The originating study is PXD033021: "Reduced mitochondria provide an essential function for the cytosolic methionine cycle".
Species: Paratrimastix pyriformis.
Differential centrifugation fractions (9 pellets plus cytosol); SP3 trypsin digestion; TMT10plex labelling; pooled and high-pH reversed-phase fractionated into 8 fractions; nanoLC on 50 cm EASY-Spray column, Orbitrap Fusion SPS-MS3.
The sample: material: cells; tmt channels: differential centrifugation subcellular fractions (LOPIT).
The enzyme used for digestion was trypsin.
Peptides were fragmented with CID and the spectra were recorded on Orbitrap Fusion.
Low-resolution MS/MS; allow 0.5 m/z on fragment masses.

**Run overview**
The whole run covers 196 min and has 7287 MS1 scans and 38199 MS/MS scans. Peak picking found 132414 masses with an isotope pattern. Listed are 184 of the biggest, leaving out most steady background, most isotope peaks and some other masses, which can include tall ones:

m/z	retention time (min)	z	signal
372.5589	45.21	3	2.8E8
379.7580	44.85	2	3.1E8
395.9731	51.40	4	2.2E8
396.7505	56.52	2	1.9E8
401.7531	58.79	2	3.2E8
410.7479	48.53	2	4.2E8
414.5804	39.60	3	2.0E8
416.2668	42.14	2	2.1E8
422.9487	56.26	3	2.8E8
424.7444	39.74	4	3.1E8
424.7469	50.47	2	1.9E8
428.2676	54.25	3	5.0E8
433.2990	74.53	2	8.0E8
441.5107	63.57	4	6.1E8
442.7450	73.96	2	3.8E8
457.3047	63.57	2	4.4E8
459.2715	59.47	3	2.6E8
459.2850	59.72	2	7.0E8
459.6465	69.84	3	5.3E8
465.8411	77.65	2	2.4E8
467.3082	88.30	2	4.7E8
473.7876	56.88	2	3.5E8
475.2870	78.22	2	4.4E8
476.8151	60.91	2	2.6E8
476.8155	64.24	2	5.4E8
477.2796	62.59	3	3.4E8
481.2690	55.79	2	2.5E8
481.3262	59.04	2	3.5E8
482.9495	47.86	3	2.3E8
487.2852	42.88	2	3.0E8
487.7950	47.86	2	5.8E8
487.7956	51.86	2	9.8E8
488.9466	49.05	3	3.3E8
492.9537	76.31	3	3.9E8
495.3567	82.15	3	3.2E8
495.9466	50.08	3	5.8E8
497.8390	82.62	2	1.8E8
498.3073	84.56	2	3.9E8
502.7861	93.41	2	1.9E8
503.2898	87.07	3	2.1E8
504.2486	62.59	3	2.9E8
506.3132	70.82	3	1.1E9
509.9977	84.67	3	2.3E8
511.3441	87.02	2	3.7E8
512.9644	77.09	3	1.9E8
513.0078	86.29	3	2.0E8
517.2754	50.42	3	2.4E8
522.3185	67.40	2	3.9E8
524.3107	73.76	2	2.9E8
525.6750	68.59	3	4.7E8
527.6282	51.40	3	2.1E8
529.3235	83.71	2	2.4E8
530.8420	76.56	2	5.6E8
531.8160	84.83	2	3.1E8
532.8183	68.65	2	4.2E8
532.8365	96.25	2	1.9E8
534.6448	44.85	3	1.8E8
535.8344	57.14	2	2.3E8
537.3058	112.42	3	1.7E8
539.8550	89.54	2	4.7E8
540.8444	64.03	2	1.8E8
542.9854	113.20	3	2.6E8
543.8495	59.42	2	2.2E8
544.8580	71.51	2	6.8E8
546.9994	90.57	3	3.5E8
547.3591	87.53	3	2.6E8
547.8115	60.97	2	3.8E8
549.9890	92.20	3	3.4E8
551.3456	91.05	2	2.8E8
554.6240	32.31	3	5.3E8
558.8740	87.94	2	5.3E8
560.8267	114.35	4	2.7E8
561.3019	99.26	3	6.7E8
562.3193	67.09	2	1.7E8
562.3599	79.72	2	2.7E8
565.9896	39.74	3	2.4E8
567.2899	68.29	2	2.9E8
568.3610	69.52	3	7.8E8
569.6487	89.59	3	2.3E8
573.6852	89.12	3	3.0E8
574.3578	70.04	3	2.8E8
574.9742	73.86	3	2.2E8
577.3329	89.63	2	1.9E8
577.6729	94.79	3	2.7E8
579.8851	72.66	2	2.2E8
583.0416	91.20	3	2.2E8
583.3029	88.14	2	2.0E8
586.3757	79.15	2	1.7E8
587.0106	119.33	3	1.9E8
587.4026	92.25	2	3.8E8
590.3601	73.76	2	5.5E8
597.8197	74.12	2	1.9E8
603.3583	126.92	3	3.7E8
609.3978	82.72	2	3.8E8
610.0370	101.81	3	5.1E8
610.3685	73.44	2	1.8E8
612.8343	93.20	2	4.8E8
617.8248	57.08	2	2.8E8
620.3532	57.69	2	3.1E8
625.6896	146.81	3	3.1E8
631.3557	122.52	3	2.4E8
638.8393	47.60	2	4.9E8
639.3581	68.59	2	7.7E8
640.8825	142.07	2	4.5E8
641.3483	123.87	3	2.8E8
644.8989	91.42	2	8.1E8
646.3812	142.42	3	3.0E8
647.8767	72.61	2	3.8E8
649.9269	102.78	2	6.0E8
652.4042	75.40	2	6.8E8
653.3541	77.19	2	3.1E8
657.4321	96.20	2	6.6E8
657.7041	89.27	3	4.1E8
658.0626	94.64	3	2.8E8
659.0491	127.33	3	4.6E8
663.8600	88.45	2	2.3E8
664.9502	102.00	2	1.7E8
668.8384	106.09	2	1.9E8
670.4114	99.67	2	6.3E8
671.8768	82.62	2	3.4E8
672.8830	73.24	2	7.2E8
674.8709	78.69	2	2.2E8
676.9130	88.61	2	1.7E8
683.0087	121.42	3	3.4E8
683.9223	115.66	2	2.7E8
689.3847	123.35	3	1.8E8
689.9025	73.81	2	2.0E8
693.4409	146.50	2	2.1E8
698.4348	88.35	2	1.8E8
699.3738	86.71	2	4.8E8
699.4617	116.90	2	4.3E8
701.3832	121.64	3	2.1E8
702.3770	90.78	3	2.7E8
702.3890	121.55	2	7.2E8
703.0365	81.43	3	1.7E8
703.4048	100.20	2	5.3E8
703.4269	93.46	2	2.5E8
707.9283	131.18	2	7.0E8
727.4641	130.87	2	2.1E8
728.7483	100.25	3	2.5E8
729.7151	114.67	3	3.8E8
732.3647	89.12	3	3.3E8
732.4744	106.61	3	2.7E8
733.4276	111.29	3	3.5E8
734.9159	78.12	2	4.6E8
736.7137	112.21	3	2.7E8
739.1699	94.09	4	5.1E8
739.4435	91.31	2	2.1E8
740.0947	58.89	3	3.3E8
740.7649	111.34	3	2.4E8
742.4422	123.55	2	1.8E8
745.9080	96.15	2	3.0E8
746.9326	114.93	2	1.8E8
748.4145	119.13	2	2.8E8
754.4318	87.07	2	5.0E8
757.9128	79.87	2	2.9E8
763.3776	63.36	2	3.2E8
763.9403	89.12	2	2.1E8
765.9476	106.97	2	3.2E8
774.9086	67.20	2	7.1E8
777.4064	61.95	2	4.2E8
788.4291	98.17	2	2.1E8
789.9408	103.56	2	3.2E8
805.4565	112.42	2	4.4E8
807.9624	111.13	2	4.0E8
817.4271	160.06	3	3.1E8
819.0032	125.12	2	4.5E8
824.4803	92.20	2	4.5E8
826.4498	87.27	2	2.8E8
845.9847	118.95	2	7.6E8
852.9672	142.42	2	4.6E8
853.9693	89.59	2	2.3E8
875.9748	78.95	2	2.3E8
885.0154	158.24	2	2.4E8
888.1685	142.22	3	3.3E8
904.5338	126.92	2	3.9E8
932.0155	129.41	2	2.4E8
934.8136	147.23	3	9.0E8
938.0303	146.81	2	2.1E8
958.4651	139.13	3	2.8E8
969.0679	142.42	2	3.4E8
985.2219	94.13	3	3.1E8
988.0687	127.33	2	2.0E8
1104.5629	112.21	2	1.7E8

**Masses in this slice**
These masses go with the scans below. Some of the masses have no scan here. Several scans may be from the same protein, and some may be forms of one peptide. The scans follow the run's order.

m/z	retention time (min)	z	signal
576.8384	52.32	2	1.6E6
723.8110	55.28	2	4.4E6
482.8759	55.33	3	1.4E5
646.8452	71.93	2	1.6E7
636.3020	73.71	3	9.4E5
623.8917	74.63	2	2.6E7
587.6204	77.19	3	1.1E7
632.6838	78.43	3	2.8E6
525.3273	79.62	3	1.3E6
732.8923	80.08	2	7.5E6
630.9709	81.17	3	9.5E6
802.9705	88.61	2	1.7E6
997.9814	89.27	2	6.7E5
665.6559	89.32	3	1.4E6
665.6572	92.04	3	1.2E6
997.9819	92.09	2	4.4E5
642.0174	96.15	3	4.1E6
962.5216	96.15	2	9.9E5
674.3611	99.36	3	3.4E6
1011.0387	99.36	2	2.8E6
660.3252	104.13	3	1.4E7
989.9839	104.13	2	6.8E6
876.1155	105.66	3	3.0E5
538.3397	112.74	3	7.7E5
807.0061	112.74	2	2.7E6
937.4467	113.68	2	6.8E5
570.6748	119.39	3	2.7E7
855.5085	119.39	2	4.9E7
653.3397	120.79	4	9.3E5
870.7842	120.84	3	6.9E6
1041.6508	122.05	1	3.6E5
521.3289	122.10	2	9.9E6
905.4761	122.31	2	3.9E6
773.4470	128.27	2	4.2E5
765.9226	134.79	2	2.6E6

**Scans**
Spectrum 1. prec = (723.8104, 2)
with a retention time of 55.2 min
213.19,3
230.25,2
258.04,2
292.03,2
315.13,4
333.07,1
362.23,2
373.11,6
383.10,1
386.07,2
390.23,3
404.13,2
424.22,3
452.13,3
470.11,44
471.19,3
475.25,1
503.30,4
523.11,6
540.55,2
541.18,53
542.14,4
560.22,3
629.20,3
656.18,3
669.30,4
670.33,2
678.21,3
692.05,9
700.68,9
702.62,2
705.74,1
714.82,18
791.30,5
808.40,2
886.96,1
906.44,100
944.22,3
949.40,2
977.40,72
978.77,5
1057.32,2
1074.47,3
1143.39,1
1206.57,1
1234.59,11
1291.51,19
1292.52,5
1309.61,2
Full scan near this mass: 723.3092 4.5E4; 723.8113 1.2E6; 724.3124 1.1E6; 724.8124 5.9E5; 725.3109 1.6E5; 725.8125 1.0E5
Candidate: [+229.1629]-C[+57.0215]LGC[+57.0215]ADAPC[+57.0215]GH
Certainty: secure
From: dihydropyrimidine dehydrogenase (NADP(+)) (PAPYR_7651, A0ABQ8UI72)
Assigned peaks: [(213.19, "y2"), (373.11, "y3"), (390.23, "b1"), (452.13, "y4-18"), (470.11, "y4"), (471.19, "y4 isotope"), (475.25, "a2"), (503.30, "b2"), (523.11, "y5-18"), (541.18, "y5"), (542.14, "y5 isotope"), (560.22, "b3"), (656.18, "y6"), (714.82, "precursor-18^2"), (791.30, "b5"), (906.44, "b6"), (944.22, "y9"), (949.40, "a7"), (977.40, "b7"), (1057.32, "y10"), (1074.47, "b8"), (1234.59, "b9"), (1291.51, "b10"), (1292.52, "b10 isotope")]

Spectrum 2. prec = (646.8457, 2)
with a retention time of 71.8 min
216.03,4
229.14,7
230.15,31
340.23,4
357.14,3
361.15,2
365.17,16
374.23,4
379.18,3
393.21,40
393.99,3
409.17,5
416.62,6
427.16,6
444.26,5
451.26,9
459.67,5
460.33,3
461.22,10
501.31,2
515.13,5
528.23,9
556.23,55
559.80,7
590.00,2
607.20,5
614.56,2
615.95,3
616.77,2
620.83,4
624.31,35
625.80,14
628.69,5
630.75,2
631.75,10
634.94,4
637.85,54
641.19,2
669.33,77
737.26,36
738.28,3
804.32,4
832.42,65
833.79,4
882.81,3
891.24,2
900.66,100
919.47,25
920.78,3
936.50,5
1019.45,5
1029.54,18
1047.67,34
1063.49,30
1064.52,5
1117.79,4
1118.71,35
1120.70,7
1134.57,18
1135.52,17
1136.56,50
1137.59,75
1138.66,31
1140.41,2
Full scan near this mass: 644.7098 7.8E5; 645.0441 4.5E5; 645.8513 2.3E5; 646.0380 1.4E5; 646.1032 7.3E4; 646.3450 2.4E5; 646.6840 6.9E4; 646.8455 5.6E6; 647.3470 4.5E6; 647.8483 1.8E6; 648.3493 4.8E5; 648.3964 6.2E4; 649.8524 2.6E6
Candidate: [+229.1629]-YYLYSQAR
Certainty: secure
From: dihydropyrimidine dehydrogenase (NADP(+)) (PAPYR_7651, A0ABQ8UI72)
Assigned peaks: [(229.14, "y2-17"), (357.14, "y3-17"), (365.17, "a1"), (374.23, "y3"), (393.21, "b1"), (444.26, "y4-17"), (461.22, "y4"), (528.23, "a2"), (556.23, "b2"), (607.20, "y5-17"), (624.31, "y5"), (637.85, "precursor-18^2"), (669.33, "b3"), (737.26, "y6"), (738.28, "y6 isotope"), (832.42, "b4"), (919.47, "b5"), (1029.54, "b6-18"), (1047.67, "b6")]

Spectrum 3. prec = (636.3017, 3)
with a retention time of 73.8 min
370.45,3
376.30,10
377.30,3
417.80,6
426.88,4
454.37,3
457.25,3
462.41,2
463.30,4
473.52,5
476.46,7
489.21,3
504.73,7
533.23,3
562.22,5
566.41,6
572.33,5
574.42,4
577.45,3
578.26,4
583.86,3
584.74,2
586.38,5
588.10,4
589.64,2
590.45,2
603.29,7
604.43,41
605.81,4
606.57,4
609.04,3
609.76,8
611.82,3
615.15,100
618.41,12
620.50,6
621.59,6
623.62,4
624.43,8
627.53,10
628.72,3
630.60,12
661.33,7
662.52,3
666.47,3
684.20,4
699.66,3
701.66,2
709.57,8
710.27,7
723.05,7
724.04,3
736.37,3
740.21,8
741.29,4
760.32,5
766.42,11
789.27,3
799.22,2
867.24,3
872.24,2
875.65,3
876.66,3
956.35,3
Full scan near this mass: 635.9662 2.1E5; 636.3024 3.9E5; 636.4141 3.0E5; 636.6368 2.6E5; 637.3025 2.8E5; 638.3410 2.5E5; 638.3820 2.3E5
Candidate: [+229.1629]-C[+57.0215]TAVVM[+15.9949]EMHNWQR
Certainty: favoured
Competing matches: [+229.1629]-C[+57.0215]TAVVMEM[+15.9949]HNWQR, outside chance
These differ only in where the modification sits.
From: dihydropyrimidine dehydrogenase (NADP(+)) (PAPYR_7651, A0ABQ8UI72)
Assigned peaks (best match): [(489.21, "y3"), (562.22, "b3"), (603.29, "y4"), (615.15, "y9-18^2 or y9-17^2"), (630.60, "precursor-18^3"), (661.33, "b4"), (662.52, "b4 isotope"), (740.21, "y5"), (741.29, "y5 isotope"), (760.32, "b5")]

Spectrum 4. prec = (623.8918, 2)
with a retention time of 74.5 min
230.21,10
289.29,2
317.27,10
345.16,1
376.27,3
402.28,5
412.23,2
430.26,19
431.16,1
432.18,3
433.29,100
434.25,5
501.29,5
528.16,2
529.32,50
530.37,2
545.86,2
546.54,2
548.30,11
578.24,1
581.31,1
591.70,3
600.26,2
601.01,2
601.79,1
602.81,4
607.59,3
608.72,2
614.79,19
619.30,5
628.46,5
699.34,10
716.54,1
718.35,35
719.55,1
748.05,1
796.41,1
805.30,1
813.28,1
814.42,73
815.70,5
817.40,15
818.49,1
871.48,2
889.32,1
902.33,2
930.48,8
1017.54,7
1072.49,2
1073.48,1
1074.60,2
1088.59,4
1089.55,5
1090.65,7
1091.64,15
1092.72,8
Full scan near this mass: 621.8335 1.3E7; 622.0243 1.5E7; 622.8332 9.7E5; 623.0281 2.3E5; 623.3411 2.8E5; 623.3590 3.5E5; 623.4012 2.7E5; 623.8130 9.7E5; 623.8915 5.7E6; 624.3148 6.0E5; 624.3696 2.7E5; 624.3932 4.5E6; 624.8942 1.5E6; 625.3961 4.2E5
Candidate: [+229.1629]-SLVVADGK[+229.1629]
Certainty: secure
From: dihydropyrimidine dehydrogenase (NADP(+)) (PAPYR_7651, A0ABQ8UI72)
Assigned peaks: [(317.27, "b1"), (376.27, "y1"), (402.28, "a2"), (430.26, "b2"), (431.16, "b2 isotope"), (433.29, "y2"), (434.25, "y2 isotope"), (501.29, "a3"), (529.32, "b3"), (548.30, "y3"), (614.79, "precursor-18^2"), (619.30, "y4"), (628.46, "b4"), (699.34, "b5"), (718.35, "y5"), (719.55, "y5 isotope"), (814.42, "b6"), (817.40, "y6"), (818.49, "y6 isotope"), (871.48, "b7"), (930.48, "y7")]

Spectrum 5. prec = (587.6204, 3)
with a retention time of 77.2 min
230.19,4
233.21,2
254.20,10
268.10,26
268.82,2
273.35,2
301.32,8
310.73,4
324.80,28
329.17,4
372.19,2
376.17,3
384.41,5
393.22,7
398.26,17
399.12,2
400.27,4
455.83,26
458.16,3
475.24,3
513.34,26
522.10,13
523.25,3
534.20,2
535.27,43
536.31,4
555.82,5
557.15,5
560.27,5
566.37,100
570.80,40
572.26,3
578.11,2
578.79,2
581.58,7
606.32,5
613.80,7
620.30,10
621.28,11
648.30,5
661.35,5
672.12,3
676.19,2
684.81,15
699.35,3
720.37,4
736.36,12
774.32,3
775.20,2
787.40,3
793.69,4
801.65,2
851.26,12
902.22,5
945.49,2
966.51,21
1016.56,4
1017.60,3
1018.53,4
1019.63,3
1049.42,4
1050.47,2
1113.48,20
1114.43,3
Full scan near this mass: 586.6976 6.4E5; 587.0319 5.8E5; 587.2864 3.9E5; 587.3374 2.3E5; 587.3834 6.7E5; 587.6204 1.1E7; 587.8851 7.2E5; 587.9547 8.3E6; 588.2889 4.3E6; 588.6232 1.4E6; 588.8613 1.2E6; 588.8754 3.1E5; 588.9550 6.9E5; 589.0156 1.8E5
Candidate: [+229.1629]-APHLFDDDVEAM[+15.9949]R
Certainty: secure
From: dihydropyrimidine dehydrogenase (NADP(+)) (PAPYR_7651, A0ABQ8UI72)
Assigned peaks: [(268.10, "b3^2"), (301.32, "b1"), (324.80, "b4^2"), (376.17, "y3-17"), (393.22, "y3"), (398.26, "b2"), (399.12, "b2 isotope"), (455.83, "b6^2"), (513.34, "b7^2"), (522.10, "y4"), (523.25, "y4 isotope"), (535.27, "b3"), (536.31, "b3 isotope"), (557.15, "y9^2"), (570.80, "b8^2"), (613.80, "y10^2"), (620.30, "b9^2"), (621.28, "y5"), (684.81, "b10^2"), (720.37, "b11^2"), (736.36, "y6"), (851.26, "y7"), (966.51, "y8"), (1113.48, "y9"), (1114.43, "y9 isotope")]

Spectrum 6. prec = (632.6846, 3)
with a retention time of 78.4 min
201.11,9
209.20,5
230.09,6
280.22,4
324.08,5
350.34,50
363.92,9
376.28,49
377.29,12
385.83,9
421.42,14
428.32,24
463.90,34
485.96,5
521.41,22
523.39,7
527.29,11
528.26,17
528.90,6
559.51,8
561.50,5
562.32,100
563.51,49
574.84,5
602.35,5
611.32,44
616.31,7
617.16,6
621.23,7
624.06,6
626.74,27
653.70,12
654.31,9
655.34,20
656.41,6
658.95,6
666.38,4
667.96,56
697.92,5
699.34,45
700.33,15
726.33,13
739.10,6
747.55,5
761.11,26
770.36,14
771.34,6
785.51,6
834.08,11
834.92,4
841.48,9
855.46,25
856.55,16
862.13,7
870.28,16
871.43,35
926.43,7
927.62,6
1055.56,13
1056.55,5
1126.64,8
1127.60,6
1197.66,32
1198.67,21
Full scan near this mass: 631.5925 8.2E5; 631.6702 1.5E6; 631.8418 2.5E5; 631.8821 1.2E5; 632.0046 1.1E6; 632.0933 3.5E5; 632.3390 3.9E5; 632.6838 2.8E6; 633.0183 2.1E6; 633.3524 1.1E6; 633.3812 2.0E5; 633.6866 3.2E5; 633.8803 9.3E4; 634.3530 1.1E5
Candidate: [+229.1629]-PTVQAEAEAAHWK[+229.1629]
Certainty: secure
From: dihydropyrimidine dehydrogenase (NADP(+)) (PAPYR_7651, A0ABQ8UI72)
Assigned peaks: [(350.34, "y3^2"), (363.92, "b5^2"), (376.28, "y1"), (377.29, "y1 isotope"), (385.83, "y4^2"), (421.42, "y5^2"), (428.32, "b2 or b6^2"), (463.90, "b7^2"), (485.96, "y6^2"), (521.41, "y7^2"), (527.29, "b3"), (528.26, "b8^2"), (562.32, "y2"), (563.51, "y2 isotope"), (621.23, "y9^2"), (626.74, "precursor-18^3"), (655.34, "b4"), (656.41, "b4 isotope"), (658.95, "b11-18^2"), (667.96, "b11^2"), (699.34, "y3"), (700.33, "y3 isotope"), (761.11, "b12^2"), (770.36, "y4"), (771.34, "y4 isotope"), (785.51, "y12^2"), (841.48, "y5"), (855.46, "b6"), (856.55, "b6 isotope"), (926.43, "b7"), (1055.56, "b8"), (1056.55, "b8 isotope"), (1126.64, "b9"), (1127.60, "b9 isotope"), (1197.66, "b10"), (1198.67, "b10 isotope")]

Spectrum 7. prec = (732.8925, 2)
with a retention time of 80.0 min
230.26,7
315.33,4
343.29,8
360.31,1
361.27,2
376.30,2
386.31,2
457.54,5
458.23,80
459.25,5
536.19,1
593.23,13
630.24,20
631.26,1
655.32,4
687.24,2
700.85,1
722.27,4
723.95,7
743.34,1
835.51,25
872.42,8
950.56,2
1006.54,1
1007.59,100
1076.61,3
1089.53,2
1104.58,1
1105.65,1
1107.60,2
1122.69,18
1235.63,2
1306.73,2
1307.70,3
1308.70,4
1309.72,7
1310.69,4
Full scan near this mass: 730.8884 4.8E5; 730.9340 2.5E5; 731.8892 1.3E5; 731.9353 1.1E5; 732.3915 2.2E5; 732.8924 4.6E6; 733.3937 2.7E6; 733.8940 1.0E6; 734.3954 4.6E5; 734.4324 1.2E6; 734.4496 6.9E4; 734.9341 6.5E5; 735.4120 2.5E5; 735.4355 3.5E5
Candidate: [+229.1629]-LN[+0.9840]GDIEGC[+57.0215]K[+229.1629]
Certainty: secure
From: dihydropyrimidine dehydrogenase (NADP(+)) (PAPYR_7651, A0ABQ8UI72)
Assigned peaks: [(315.33, "a1"), (343.29, "b1"), (376.30, "y1"), (458.23, "b2"), (459.25, "b2 isotope"), (593.23, "y3"), (630.24, "b4"), (631.26, "b4 isotope"), (722.27, "y4"), (723.95, "precursor-18^2"), (743.34, "b5"), (835.51, "y5"), (872.42, "b6"), (1007.59, "y7"), (1089.53, "b8"), (1122.69, "y8")]

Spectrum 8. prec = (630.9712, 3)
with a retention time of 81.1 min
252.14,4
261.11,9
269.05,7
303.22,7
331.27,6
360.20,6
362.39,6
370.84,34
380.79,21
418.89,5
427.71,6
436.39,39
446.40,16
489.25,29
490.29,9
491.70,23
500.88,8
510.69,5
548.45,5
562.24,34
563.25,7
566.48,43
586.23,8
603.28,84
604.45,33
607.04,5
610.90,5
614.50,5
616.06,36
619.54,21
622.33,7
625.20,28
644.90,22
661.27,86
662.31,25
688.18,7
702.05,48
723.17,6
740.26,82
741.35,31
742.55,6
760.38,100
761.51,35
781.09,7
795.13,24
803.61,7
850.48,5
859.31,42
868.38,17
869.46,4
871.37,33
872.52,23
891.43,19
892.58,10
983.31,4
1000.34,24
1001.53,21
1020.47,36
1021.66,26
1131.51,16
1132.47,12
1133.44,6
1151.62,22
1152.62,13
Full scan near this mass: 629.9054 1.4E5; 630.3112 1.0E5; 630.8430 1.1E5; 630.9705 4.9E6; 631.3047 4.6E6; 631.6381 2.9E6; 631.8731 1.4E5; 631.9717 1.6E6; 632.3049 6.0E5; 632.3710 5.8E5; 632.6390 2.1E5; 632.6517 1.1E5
Candidate: [+229.1629]-C[+57.0215]TAVVMEMHNWQR
Certainty: secure
From: dihydropyrimidine dehydrogenase (NADP(+)) (PAPYR_7651, A0ABQ8UI72)
Assigned peaks: [(303.22, "y2"), (370.84, "y5^2"), (380.79, "b5^2"), (436.39, "y6^2"), (446.40, "b6^2"), (489.25, "y3"), (490.29, "y3 isotope"), (491.70, "y7-18^2"), (500.88, "y7^2"), (510.69, "b7^2"), (562.24, "b3"), (563.25, "b3 isotope"), (566.48, "y8^2"), (586.23, "y4-17"), (603.28, "y4"), (604.45, "y4 isotope"), (616.06, "y9^2"), (625.20, "precursor-18^3"), (644.90, "b9^2"), (661.27, "b4"), (662.31, "b4 isotope"), (702.05, "b10^2"), (740.26, "y5"), (741.35, "y5 isotope"), (760.38, "b5"), (761.51, "b5 isotope"), (795.13, "b11^2"), (859.31, "b12^2"), (871.37, "y6"), (872.52, "y6 isotope"), (891.43, "b6"), (892.58, "b6 isotope"), (1000.34, "y7"), (1020.47, "b7"), (1021.66, "b7 isotope"), (1131.51, "y8"), (1132.47, "y8 isotope"), (1151.62, "b8"), (1152.62, "b8 isotope")]

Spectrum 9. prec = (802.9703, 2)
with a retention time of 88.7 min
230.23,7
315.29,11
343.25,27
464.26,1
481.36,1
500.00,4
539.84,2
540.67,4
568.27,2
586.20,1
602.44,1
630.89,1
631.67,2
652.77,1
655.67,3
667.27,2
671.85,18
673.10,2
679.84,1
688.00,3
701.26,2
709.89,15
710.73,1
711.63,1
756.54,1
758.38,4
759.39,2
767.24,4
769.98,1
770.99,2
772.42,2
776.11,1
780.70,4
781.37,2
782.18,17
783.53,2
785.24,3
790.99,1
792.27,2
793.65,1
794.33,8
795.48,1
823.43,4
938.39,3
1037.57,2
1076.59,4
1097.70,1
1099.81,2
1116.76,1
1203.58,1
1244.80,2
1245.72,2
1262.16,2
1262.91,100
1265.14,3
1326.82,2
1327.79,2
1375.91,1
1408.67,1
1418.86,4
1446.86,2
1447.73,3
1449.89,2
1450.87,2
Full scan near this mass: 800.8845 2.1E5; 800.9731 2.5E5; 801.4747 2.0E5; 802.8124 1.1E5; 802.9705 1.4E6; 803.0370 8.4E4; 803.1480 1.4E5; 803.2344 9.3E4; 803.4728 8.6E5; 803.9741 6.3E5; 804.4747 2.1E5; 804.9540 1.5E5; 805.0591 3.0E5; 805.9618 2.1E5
Candidate: [+229.1629]-IPQVRPPVSTNPA
Certainty: secure
From: dihydropyrimidine dehydrogenase (NADP(+)) (PAPYR_7651, A0ABQ8UI72)
Assigned peaks: [(315.29, "a1"), (343.25, "b1"), (709.89, "b11^2"), (758.38, "b12^2"), (782.18, "y8"), (823.43, "b5"), (938.39, "y9"), (1245.72, "y12-17"), (1262.91, "y12"), (1418.86, "b11")]

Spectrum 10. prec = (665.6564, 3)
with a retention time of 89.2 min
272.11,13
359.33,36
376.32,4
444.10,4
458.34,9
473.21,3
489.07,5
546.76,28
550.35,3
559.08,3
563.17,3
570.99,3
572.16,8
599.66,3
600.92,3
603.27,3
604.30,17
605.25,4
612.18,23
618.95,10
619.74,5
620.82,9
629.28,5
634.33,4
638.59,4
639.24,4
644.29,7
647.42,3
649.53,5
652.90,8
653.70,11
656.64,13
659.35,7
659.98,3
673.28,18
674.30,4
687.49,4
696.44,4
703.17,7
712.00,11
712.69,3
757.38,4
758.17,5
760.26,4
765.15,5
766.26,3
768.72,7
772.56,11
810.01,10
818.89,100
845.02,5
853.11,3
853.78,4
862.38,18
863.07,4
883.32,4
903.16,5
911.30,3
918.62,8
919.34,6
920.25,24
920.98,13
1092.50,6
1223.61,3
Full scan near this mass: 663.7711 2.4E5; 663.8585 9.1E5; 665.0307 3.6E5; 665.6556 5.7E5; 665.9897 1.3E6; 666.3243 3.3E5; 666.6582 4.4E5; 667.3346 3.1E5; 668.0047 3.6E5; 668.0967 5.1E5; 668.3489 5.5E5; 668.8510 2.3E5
Candidate: [+229.1629]-TLC[+57.0215]PDEM[+15.9949]MVTNVSPR
Certainty: secure
From: dihydropyrimidine dehydrogenase (NADP(+)) (PAPYR_7651, A0ABQ8UI72)
Assigned peaks: [(272.11, "y2"), (359.33, "y3"), (458.34, "y4"), (546.76, "b7^2"), (572.16, "y5"), (604.30, "b3"), (605.25, "b3 isotope"), (612.18, "b8^2"), (673.28, "y6"), (674.30, "y6 isotope"), (696.44, "y12^2"), (772.56, "y7"), (810.01, "b12-18^2"), (818.89, "b12^2"), (862.38, "b13^2"), (1092.50, "b7"), (1223.61, "b8")]

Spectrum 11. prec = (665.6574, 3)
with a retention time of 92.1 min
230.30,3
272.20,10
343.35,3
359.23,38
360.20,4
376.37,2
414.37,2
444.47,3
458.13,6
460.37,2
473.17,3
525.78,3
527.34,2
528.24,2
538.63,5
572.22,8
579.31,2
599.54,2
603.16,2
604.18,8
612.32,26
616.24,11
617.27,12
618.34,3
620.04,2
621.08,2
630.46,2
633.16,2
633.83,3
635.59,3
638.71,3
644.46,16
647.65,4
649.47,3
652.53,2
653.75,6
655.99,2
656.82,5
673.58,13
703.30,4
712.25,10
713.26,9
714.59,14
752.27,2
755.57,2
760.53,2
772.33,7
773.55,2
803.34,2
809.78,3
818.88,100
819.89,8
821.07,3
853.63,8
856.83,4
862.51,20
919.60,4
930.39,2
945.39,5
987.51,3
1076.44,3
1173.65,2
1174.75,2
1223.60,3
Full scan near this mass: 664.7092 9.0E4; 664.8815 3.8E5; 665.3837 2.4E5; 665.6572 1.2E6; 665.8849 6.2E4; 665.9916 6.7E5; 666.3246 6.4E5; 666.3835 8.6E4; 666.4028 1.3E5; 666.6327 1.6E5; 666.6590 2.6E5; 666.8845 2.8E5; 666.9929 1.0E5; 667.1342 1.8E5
The same precursor as scan 10, but 3 min later. A modification may sit on another residue here, which would move the fragments between the two sites. Shared peaks include scan 10's b8^2, b12^2, b13^2, y2, y3, y4, y5 and y7.
Candidate: [+229.1629]-TLC[+57.0215]PDEMM[+15.9949]VTNVSPR
Certainty: secure
From: dihydropyrimidine dehydrogenase (NADP(+)) (PAPYR_7651, A0ABQ8UI72)
Assigned peaks: [(272.20, "y2"), (359.23, "y3"), (360.20, "y3 isotope"), (458.13, "y4"), (460.37, "y8^2"), (525.78, "y9^2"), (572.22, "y5"), (604.18, "b3"), (612.32, "b8^2"), (647.65, "y11^2"), (703.30, "b10-18^2"), (712.25, "b10^2"), (772.33, "y7"), (818.88, "b12^2"), (862.51, "b13^2"), (919.60, "y8"), (945.39, "b6"), (1076.44, "b7"), (1223.60, "b8")]

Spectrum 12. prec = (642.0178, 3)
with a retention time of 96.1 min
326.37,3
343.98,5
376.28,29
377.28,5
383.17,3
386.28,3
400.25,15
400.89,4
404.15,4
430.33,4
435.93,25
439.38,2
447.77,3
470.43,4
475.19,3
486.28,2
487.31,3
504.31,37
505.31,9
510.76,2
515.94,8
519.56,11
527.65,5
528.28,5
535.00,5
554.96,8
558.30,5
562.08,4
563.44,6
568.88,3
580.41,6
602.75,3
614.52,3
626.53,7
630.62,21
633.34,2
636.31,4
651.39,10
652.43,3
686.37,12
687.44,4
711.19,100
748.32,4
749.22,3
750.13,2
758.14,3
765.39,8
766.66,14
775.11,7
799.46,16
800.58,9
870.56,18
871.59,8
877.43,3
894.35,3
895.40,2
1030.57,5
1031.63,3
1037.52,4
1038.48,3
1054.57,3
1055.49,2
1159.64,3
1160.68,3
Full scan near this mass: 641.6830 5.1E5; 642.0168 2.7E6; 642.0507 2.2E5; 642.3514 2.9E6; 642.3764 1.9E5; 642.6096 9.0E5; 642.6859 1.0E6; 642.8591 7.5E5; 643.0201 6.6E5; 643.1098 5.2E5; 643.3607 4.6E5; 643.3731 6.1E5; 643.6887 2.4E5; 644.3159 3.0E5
Candidate: [+229.1629]-SIQQIAC[+57.0215]ENFQK[+229.1629]
Certainty: secure
From: dihydropyrimidine dehydrogenase (NADP(+)) (PAPYR_7651, A0ABQ8UI72)
Assigned peaks: [(376.28, "y1"), (377.28, "y1 isotope"), (400.25, "b5^2"), (430.33, "b2"), (435.93, "b6^2"), (486.28, "y2-18"), (487.31, "y2-17"), (504.31, "y2"), (505.31, "y2 isotope"), (558.30, "b3"), (563.44, "y7^2"), (580.41, "b8^2"), (633.34, "y3-18"), (651.39, "y3"), (652.43, "y3 isotope"), (686.37, "b4"), (687.44, "b4 isotope"), (711.19, "b10^2"), (765.39, "y4"), (799.46, "b5"), (800.58, "b5 isotope"), (870.56, "b6"), (871.59, "b6 isotope"), (877.43, "y5-17"), (1030.57, "b7"), (1031.63, "b7 isotope"), (1054.57, "y6"), (1055.49, "y6 isotope"), (1159.64, "b8")]

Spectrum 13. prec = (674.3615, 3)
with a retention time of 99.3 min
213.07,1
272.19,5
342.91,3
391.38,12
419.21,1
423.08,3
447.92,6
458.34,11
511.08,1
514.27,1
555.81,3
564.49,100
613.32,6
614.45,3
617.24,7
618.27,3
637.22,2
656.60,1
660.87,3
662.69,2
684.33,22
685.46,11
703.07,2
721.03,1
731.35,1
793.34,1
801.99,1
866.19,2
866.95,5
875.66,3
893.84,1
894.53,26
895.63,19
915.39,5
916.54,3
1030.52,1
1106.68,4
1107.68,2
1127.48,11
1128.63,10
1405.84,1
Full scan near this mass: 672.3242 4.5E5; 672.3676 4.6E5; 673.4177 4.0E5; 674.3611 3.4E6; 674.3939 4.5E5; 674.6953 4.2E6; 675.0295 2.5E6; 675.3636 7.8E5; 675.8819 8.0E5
Candidate: [+229.1629]-LGGGVAPLPDPSNPTM[+15.9949]PR
Certainty: secure
From: dihydropyrimidine dehydrogenase (NADP(+)) (PAPYR_7651, A0ABQ8UI72)
Assigned peaks: [(272.19, "y2"), (391.38, "b7^2"), (419.21, "y3"), (447.92, "b8^2"), (458.34, "y8^2"), (514.27, "b4"), (564.49, "y10^2"), (613.32, "b5"), (614.45, "b5 isotope"), (617.24, "y5"), (618.27, "y5 isotope"), (684.33, "b6"), (685.46, "b6 isotope"), (731.35, "y6"), (875.66, "b16^2"), (894.53, "b8"), (895.63, "b8 isotope"), (915.39, "y8"), (916.54, "y8 isotope"), (1106.68, "b10"), (1107.68, "b10 isotope"), (1127.48, "y10"), (1128.63, "y10 isotope")]

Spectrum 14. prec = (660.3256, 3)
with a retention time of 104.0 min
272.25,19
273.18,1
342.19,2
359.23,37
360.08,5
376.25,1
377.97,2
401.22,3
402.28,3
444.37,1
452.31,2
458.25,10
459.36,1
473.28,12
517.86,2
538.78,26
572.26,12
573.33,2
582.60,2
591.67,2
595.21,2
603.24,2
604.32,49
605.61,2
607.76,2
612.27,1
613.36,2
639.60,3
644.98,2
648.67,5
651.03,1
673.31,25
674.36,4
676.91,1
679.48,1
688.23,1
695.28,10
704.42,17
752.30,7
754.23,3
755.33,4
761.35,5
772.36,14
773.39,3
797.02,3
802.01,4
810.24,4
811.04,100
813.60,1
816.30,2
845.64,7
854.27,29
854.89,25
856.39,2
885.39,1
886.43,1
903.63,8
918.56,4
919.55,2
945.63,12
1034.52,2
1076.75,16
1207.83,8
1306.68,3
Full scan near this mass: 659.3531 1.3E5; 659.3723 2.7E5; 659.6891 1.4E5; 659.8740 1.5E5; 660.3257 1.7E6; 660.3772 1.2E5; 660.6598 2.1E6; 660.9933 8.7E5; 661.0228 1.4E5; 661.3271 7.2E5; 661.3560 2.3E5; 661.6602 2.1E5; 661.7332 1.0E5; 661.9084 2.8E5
Relative to scan 10, the neutral mass is about 15.99 Da lighter. Recurring here: that scan's y2, y3, y4, y5, y6 and y7. Shifted by that mass, divided by the ion's charge: scan 10's b7 to 1076.75, b7^2 to 538.78, b12^2 to 811.04, b13^2 to 854.27.
Candidate: [+229.1629]-TLC[+57.0215]PDEMMVTNVSPR
Certainty: secure
From: dihydropyrimidine dehydrogenase (NADP(+)) (PAPYR_7651, A0ABQ8UI72)
Assigned peaks: [(272.25, "y2"), (342.19, "y3-17"), (359.23, "y3"), (360.08, "y3 isotope"), (377.97, "y7-18^2"), (458.25, "y4"), (459.36, "y4 isotope"), (473.28, "b6^2"), (538.78, "b7^2"), (572.26, "y5"), (573.33, "y5 isotope"), (604.32, "b3 or b8^2"), (673.31, "y6"), (674.36, "y6 isotope"), (695.28, "b10-18^2"), (704.42, "b10^2"), (752.30, "b11-18^2"), (755.33, "y7-17"), (761.35, "b11^2"), (772.36, "y7"), (773.39, "y7 isotope"), (802.01, "b12-18^2"), (811.04, "b12^2"), (845.64, "b13-18^2"), (854.27, "b13^2"), (903.63, "y8"), (945.63, "b6"), (1034.52, "y9"), (1076.75, "b7"), (1306.68, "b9")]

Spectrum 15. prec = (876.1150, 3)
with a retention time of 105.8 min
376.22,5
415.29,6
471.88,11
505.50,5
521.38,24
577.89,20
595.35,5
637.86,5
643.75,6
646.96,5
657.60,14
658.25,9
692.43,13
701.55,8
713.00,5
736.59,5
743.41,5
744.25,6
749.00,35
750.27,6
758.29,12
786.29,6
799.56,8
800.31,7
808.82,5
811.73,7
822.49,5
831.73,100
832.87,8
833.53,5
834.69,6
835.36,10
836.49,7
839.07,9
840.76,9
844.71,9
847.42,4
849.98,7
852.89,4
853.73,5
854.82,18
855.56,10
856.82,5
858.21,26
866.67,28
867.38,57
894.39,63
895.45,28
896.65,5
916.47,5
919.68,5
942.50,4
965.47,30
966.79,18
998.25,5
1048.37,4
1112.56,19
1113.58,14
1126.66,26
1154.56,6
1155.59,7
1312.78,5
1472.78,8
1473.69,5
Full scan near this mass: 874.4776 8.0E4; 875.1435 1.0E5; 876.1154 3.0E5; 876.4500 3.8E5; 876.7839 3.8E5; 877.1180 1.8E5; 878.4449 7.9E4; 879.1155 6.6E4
Candidate: [+229.1629]-DYPSHIVIC[+57.0215]SIM[+15.9949]APYEEK[+229.1629]
Certainty: secure
From: dihydropyrimidine dehydrogenase (NADP(+)) (PAPYR_7651, A0ABQ8UI72)
Assigned peaks: [(376.22, "y1"), (415.29, "b5^2"), (471.88, "b6^2"), (505.50, "y2"), (521.38, "b7^2"), (577.89, "b8^2"), (658.25, "b9^2"), (692.43, "b4"), (701.55, "b10^2"), (749.00, "b11-18^2"), (758.29, "b11^2"), (822.49, "b12-18^2"), (831.73, "b12^2"), (858.21, "b13-18^2"), (867.38, "b13^2"), (894.39, "y5"), (895.45, "y5 isotope"), (942.50, "b6"), (965.47, "y6"), (1112.56, "y7"), (1113.58, "y7 isotope"), (1154.56, "b8"), (1312.78, "y9"), (1472.78, "y10"), (1473.69, "y10 isotope")]

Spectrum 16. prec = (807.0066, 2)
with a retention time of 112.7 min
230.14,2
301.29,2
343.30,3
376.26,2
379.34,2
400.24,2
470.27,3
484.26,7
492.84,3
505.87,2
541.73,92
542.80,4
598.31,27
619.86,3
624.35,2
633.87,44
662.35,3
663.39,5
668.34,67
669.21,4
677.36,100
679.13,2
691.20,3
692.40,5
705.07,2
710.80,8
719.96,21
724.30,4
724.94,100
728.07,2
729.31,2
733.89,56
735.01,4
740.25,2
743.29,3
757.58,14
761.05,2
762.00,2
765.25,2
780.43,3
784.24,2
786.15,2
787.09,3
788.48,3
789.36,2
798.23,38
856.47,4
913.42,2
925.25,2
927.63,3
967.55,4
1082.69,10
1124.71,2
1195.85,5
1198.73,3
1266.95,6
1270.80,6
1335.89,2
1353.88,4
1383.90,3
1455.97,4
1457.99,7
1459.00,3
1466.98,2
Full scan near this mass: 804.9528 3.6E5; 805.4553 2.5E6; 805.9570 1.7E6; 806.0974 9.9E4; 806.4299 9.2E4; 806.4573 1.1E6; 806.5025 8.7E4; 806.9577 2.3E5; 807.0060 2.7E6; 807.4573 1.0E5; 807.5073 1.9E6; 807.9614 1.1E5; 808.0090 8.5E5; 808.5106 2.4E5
Candidate: [+229.1629]-LGK[+229.1629]PIDIASIQ
Certainty: secure
From: dihydropyrimidine dehydrogenase (NADP(+)) (PAPYR_7651, A0ABQ8UI72)
Assigned peaks: [(343.30, "b1"), (541.73, "b6^2"), (598.31, "y9-18^2 or b7^2"), (633.87, "b8^2"), (677.36, "b9^2"), (733.89, "b10^2"), (757.58, "b3"), (798.23, "precursor-18^2"), (856.47, "y8"), (1082.69, "b6"), (1266.95, "b8"), (1270.80, "y10"), (1335.89, "b9-18"), (1353.88, "b9"), (1466.98, "b10")]

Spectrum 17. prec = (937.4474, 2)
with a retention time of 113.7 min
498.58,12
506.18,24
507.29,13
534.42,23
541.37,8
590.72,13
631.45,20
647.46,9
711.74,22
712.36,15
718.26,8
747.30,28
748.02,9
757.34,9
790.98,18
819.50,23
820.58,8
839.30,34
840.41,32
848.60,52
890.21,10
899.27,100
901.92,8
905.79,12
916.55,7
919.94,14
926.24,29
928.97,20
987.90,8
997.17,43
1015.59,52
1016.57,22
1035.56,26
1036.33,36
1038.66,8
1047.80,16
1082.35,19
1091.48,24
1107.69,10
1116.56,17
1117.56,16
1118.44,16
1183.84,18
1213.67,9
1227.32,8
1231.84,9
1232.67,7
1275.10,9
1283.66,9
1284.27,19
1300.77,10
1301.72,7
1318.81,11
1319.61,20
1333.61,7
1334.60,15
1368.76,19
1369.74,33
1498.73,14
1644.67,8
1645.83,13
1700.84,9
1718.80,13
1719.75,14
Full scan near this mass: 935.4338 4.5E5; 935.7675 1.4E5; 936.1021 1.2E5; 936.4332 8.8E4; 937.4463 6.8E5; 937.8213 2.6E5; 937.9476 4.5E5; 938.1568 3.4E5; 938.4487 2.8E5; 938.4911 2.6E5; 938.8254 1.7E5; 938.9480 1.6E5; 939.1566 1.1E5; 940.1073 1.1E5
Candidate: [+229.1629]-PTLSEYDAFDEAMR
Certainty: uncertain
From: dihydropyrimidine dehydrogenase (NADP(+)) (PAPYR_7651, A0ABQ8UI72), if the peptide is right
Assigned peaks: [(506.18, "y4"), (541.37, "b3"), (757.34, "b5"), (839.30, "y7"), (1035.56, "b7"), (1333.61, "y11"), (1368.76, "b10")]

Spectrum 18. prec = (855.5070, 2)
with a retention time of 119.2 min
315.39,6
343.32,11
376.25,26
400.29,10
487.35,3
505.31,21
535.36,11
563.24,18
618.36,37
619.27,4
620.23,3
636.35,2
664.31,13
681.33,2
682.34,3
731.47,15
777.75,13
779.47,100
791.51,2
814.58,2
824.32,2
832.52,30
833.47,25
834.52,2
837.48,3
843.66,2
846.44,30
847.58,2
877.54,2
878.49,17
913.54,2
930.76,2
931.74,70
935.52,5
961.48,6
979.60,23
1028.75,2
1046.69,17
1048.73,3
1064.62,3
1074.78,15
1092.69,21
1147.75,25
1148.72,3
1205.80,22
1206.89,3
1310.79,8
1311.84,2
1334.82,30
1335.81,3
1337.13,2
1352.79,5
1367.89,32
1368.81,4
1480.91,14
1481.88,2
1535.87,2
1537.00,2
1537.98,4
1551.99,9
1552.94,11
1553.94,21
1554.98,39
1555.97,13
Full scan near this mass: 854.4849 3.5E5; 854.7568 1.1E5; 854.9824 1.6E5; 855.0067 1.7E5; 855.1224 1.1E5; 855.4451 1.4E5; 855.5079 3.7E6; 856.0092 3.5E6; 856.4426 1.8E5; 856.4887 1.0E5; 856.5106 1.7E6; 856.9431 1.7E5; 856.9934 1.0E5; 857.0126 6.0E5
Candidate: [+229.1629]-LGYTDVTILEK[+229.1629]
Certainty: secure
From: dihydropyrimidine dehydrogenase (NADP(+)) (PAPYR_7651, A0ABQ8UI72)
Assigned peaks: [(315.39, "a1"), (343.32, "b1"), (376.25, "y1"), (400.29, "b2"), (487.35, "y2-18"), (505.31, "y2"), (535.36, "a3"), (563.24, "b3"), (618.36, "y3"), (619.27, "y3 isotope"), (636.35, "a4"), (664.31, "b4"), (731.47, "y4"), (779.47, "b5"), (814.58, "y5-18"), (832.52, "y5"), (846.44, "precursor-18^2"), (878.49, "b6"), (931.74, "y6"), (961.48, "b7-18"), (979.60, "b7"), (1028.75, "y7-18"), (1046.69, "y7"), (1064.62, "a8"), (1074.78, "b8-18"), (1092.69, "b8"), (1147.75, "y8"), (1148.72, "y8 isotope"), (1205.80, "b9"), (1206.89, "b9 isotope"), (1310.79, "y9"), (1311.84, "y9 isotope"), (1334.82, "b10"), (1335.81, "b10 isotope"), (1367.89, "y10"), (1368.81, "y10 isotope")]

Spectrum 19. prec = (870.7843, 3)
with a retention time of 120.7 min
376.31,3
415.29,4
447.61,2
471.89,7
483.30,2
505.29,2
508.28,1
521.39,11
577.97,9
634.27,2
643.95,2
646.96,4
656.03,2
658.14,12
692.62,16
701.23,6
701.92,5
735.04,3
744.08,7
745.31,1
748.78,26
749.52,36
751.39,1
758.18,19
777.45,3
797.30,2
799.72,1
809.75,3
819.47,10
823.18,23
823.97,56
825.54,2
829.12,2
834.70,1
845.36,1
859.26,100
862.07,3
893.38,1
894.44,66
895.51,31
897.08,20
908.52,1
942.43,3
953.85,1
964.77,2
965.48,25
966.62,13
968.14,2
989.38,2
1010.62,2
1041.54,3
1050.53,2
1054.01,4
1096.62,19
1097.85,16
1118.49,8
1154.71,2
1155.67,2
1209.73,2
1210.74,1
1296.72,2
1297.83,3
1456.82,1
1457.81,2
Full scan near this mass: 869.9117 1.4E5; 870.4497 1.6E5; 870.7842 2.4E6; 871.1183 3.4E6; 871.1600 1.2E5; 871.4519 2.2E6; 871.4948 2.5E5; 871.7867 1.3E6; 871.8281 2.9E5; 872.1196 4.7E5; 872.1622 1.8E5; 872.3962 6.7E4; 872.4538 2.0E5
Relative to scan 15, this peptide measures about 15.99 Da lighter. Recurring here: scan 15's b8^2, b9^2, b10^2, b11^2, y1, y2, y5 and y6. Moved by the same mass, divided by the ion's charge: that scan's b13^2 to 859.26, y7 to 1096.62, y9 to 1296.72.
Candidate: [+229.1629]-DYPSHIVIC[+57.0215]SIMAPYEEK[+229.1629]
Certainty: secure
From: dihydropyrimidine dehydrogenase (NADP(+)) (PAPYR_7651, A0ABQ8UI72)
Assigned peaks: [(376.31, "y1"), (415.29, "b5^2"), (471.89, "b6^2"), (505.29, "y2"), (508.28, "b2"), (521.39, "b7^2"), (577.97, "b8^2"), (658.14, "b9^2"), (692.62, "b10-18^2 or b4"), (701.23, "b10^2"), (748.78, "b11-18^2"), (758.18, "b11^2"), (797.30, "y4"), (823.18, "b12^2"), (859.26, "b13^2"), (894.44, "y5"), (895.51, "y5 isotope"), (942.43, "b6"), (965.48, "y6"), (966.62, "y6 isotope"), (1041.54, "b7"), (1096.62, "y7"), (1154.71, "b8"), (1155.67, "b8 isotope"), (1209.73, "y8"), (1210.74, "y8 isotope"), (1296.72, "y9")]

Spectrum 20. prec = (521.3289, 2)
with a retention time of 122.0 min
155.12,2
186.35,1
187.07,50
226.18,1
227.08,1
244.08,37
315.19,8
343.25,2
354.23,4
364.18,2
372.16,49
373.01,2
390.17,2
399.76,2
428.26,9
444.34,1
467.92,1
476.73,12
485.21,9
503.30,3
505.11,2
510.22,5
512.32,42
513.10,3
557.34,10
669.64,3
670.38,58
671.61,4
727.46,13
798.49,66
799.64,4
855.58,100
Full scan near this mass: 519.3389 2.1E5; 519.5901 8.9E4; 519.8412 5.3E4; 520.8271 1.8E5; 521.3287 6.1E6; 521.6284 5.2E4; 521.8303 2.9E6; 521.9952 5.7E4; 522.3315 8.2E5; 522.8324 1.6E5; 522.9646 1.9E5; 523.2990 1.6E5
Candidate: [+229.1629]-ITLIGAGPA
Certainty: secure
From: dihydropyrimidine dehydrogenase (NADP(+)) (PAPYR_7651, A0ABQ8UI72)
Assigned peaks: [(187.07, "y2"), (226.18, "y3-18"), (244.08, "y3"), (315.19, "a1 or y4"), (343.25, "b1"), (354.23, "y5-18"), (372.16, "y5"), (373.01, "y5 isotope"), (444.34, "b2"), (485.21, "y6"), (512.32, "precursor-18^2"), (557.34, "b3"), (670.38, "b4"), (727.46, "b5"), (798.49, "b6"), (799.64, "b6 isotope"), (855.58, "b7")]

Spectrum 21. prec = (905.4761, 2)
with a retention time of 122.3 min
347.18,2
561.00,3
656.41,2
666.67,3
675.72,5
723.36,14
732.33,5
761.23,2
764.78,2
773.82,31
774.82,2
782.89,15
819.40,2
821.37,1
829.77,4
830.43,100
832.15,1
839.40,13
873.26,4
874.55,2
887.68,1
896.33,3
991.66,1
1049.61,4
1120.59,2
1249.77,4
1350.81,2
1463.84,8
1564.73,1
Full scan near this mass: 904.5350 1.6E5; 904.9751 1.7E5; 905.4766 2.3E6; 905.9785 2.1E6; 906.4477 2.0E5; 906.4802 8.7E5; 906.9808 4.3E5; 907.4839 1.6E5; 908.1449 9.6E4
Candidate: [+229.1629]-QQGLYTEAETLTLN
Certainty: probable
From: dihydropyrimidine dehydrogenase (NADP(+)) (PAPYR_7651, A0ABQ8UI72)
Assigned peaks: [(347.18, "y3"), (656.41, "b4"), (819.40, "b5"), (873.26, "y8-17"), (896.33, "precursor-18^2"), (1049.61, "b7"), (1120.59, "b8"), (1350.81, "b10"), (1463.84, "b11"), (1564.73, "b12")]

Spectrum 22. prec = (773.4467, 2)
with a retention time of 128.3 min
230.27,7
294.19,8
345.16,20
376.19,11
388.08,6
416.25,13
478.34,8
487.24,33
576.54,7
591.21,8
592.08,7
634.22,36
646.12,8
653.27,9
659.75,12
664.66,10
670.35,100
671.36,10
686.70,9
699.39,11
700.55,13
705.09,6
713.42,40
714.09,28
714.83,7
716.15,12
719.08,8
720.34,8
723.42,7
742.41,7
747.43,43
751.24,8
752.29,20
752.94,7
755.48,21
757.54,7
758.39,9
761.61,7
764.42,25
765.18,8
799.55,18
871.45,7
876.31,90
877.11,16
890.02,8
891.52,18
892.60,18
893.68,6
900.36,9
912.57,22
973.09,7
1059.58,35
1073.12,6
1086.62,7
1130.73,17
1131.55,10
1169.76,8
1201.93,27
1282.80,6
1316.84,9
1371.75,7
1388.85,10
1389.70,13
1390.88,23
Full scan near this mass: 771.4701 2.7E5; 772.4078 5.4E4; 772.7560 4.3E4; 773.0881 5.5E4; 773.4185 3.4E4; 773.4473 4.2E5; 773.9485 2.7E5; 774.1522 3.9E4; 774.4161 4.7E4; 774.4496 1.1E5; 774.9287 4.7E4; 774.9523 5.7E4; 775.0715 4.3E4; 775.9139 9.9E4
Candidate: [+229.1629]-DAAFLEPLTLAR
Certainty: secure
From: dihydropyrimidine dehydrogenase (NADP(+)) (PAPYR_7651, A0ABQ8UI72)
Assigned peaks: [(345.16, "b1"), (388.08, "a2"), (416.25, "b2"), (487.24, "b3"), (634.22, "b4"), (670.35, "y6"), (671.36, "y6 isotope"), (747.43, "b5"), (764.42, "precursor-18^2"), (799.55, "y7"), (876.31, "b6"), (912.57, "y8"), (1059.58, "y9"), (1086.62, "b8"), (1130.73, "y10"), (1131.55, "y10 isotope"), (1169.76, "b9-18"), (1282.80, "b10-18"), (1371.75, "b11")]

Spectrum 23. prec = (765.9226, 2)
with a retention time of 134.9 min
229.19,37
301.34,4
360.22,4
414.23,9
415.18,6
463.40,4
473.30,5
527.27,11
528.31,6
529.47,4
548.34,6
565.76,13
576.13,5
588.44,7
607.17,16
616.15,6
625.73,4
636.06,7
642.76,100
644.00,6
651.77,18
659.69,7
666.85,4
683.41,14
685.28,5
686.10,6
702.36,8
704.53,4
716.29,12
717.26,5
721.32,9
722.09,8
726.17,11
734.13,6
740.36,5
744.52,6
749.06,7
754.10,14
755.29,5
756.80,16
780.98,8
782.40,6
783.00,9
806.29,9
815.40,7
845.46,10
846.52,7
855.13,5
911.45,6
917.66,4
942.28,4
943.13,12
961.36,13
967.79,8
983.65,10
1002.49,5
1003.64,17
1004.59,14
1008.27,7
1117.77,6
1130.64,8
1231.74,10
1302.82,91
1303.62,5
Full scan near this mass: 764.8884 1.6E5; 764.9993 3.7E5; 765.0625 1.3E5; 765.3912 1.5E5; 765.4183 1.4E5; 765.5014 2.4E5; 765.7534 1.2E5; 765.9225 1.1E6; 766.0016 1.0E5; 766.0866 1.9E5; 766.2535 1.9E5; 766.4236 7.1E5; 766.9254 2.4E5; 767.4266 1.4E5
Candidate: [+229.1629]-EASAQGPLFTAPL
Certainty: secure
From: dihydropyrimidine dehydrogenase (NADP(+)) (PAPYR_7651, A0ABQ8UI72)
Assigned peaks: [(229.19, "y2"), (548.34, "y5"), (588.44, "b4"), (716.29, "b5"), (717.26, "b5 isotope"), (740.36, "y7-18"), (756.80, "precursor-18^2"), (815.40, "y8"), (983.65, "b8"), (1130.64, "b9"), (1231.74, "b10"), (1302.82, "b11"), (1303.62, "b11 isotope")]

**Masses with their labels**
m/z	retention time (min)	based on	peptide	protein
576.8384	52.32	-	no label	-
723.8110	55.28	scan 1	[+229.1629]-C[+57.0215]LGC[+57.0215]ADAPC[+57.0215]GH	dihydropyrimidine dehydrogenase (NADP(+)) (A0ABQ8UI72)
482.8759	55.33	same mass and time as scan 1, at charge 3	[+229.1629]-C[+57.0215]LGC[+57.0215]ADAPC[+57.0215]GH	dihydropyrimidine dehydrogenase (NADP(+)) (A0ABQ8UI72)
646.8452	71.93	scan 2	[+229.1629]-YYLYSQAR	dihydropyrimidine dehydrogenase (NADP(+)) (A0ABQ8UI72)
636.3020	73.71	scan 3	[+229.1629]-C[+57.0215]TAVVM[+15.9949]EMHNWQR (site uncertain)	dihydropyrimidine dehydrogenase (NADP(+)) (A0ABQ8UI72)
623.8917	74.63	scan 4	[+229.1629]-SLVVADGK[+229.1629]	dihydropyrimidine dehydrogenase (NADP(+)) (A0ABQ8UI72)
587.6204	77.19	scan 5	[+229.1629]-APHLFDDDVEAM[+15.9949]R	dihydropyrimidine dehydrogenase (NADP(+)) (A0ABQ8UI72)
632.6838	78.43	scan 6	[+229.1629]-PTVQAEAEAAHWK[+229.1629]	dihydropyrimidine dehydrogenase (NADP(+)) (A0ABQ8UI72)
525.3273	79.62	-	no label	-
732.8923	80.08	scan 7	[+229.1629]-LN[+0.9840]GDIEGC[+57.0215]K[+229.1629]	dihydropyrimidine dehydrogenase (NADP(+)) (A0ABQ8UI72)
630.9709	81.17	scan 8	[+229.1629]-C[+57.0215]TAVVMEMHNWQR	dihydropyrimidine dehydrogenase (NADP(+)) (A0ABQ8UI72)
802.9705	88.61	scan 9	[+229.1629]-IPQVRPPVSTNPA	dihydropyrimidine dehydrogenase (NADP(+)) (A0ABQ8UI72)
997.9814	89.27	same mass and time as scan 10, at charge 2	[+229.1629]-TLC[+57.0215]PDEM[+15.9949]MVTNVSPR	dihydropyrimidine dehydrogenase (NADP(+)) (A0ABQ8UI72)
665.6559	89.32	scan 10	[+229.1629]-TLC[+57.0215]PDEM[+15.9949]MVTNVSPR	dihydropyrimidine dehydrogenase (NADP(+)) (A0ABQ8UI72)
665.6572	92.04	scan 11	[+229.1629]-TLC[+57.0215]PDEMM[+15.9949]VTNVSPR	dihydropyrimidine dehydrogenase (NADP(+)) (A0ABQ8UI72)
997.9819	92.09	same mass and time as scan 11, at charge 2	[+229.1629]-TLC[+57.0215]PDEMM[+15.9949]VTNVSPR	dihydropyrimidine dehydrogenase (NADP(+)) (A0ABQ8UI72)
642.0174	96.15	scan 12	[+229.1629]-SIQQIAC[+57.0215]ENFQK[+229.1629]	dihydropyrimidine dehydrogenase (NADP(+)) (A0ABQ8UI72)
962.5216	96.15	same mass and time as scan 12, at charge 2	[+229.1629]-SIQQIAC[+57.0215]ENFQK[+229.1629]	dihydropyrimidine dehydrogenase (NADP(+)) (A0ABQ8UI72)
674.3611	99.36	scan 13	[+229.1629]-LGGGVAPLPDPSNPTM[+15.9949]PR	dihydropyrimidine dehydrogenase (NADP(+)) (A0ABQ8UI72)
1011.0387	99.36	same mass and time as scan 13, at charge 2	[+229.1629]-LGGGVAPLPDPSNPTM[+15.9949]PR	dihydropyrimidine dehydrogenase (NADP(+)) (A0ABQ8UI72)
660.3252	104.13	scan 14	[+229.1629]-TLC[+57.0215]PDEMMVTNVSPR	dihydropyrimidine dehydrogenase (NADP(+)) (A0ABQ8UI72)
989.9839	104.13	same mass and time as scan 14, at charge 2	[+229.1629]-TLC[+57.0215]PDEMMVTNVSPR	dihydropyrimidine dehydrogenase (NADP(+)) (A0ABQ8UI72)
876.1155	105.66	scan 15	[+229.1629]-DYPSHIVIC[+57.0215]SIM[+15.9949]APYEEK[+229.1629]	dihydropyrimidine dehydrogenase (NADP(+)) (A0ABQ8UI72)
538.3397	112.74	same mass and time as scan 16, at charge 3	[+229.1629]-LGK[+229.1629]PIDIASIQ	dihydropyrimidine dehydrogenase (NADP(+)) (A0ABQ8UI72)
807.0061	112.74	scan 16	[+229.1629]-LGK[+229.1629]PIDIASIQ	dihydropyrimidine dehydrogenase (NADP(+)) (A0ABQ8UI72)
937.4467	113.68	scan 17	[+229.1629]-PTLSEYDAFDEAMR (only a guess)	dihydropyrimidine dehydrogenase (NADP(+)) (A0ABQ8UI72), if the peptide is right
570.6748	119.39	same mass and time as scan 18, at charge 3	[+229.1629]-LGYTDVTILEK[+229.1629]	dihydropyrimidine dehydrogenase (NADP(+)) (A0ABQ8UI72)
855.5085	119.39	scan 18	[+229.1629]-LGYTDVTILEK[+229.1629]	dihydropyrimidine dehydrogenase (NADP(+)) (A0ABQ8UI72)
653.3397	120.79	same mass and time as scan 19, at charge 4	[+229.1629]-DYPSHIVIC[+57.0215]SIMAPYEEK[+229.1629]	dihydropyrimidine dehydrogenase (NADP(+)) (A0ABQ8UI72)
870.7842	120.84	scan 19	[+229.1629]-DYPSHIVIC[+57.0215]SIMAPYEEK[+229.1629]	dihydropyrimidine dehydrogenase (NADP(+)) (A0ABQ8UI72)
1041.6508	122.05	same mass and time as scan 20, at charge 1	[+229.1629]-ITLIGAGPA	dihydropyrimidine dehydrogenase (NADP(+)) (A0ABQ8UI72)
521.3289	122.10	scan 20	[+229.1629]-ITLIGAGPA	dihydropyrimidine dehydrogenase (NADP(+)) (A0ABQ8UI72)
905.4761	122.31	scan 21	[+229.1629]-QQGLYTEAETLTLN	dihydropyrimidine dehydrogenase (NADP(+)) (A0ABQ8UI72)
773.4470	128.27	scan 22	[+229.1629]-DAAFLEPLTLAR	dihydropyrimidine dehydrogenase (NADP(+)) (A0ABQ8UI72)
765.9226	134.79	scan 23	[+229.1629]-EASAQGPLFTAPL	dihydropyrimidine dehydrogenase (NADP(+)) (A0ABQ8UI72)

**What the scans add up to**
- Scans 1, 2, 3, 4, 5, 6, 7, 8, 9, 10, 11, 12, 13, 14, 15, 16, 18, 19, 20, 21, 22 and 23: 18 peptides of dihydropyrimidine dehydrogenase (NADP(+)) (PAPYR_7651, A0ABQ8UI72). These scans cover residues 8-20, 33-54, 78-88, 144-163, 166-178, 183-191, 202-212, 382-416, 430-441, 492-509, 561-575, 616-633, 836-843 and 858-870 of its 1017 residues. Scan 17 may belong here too.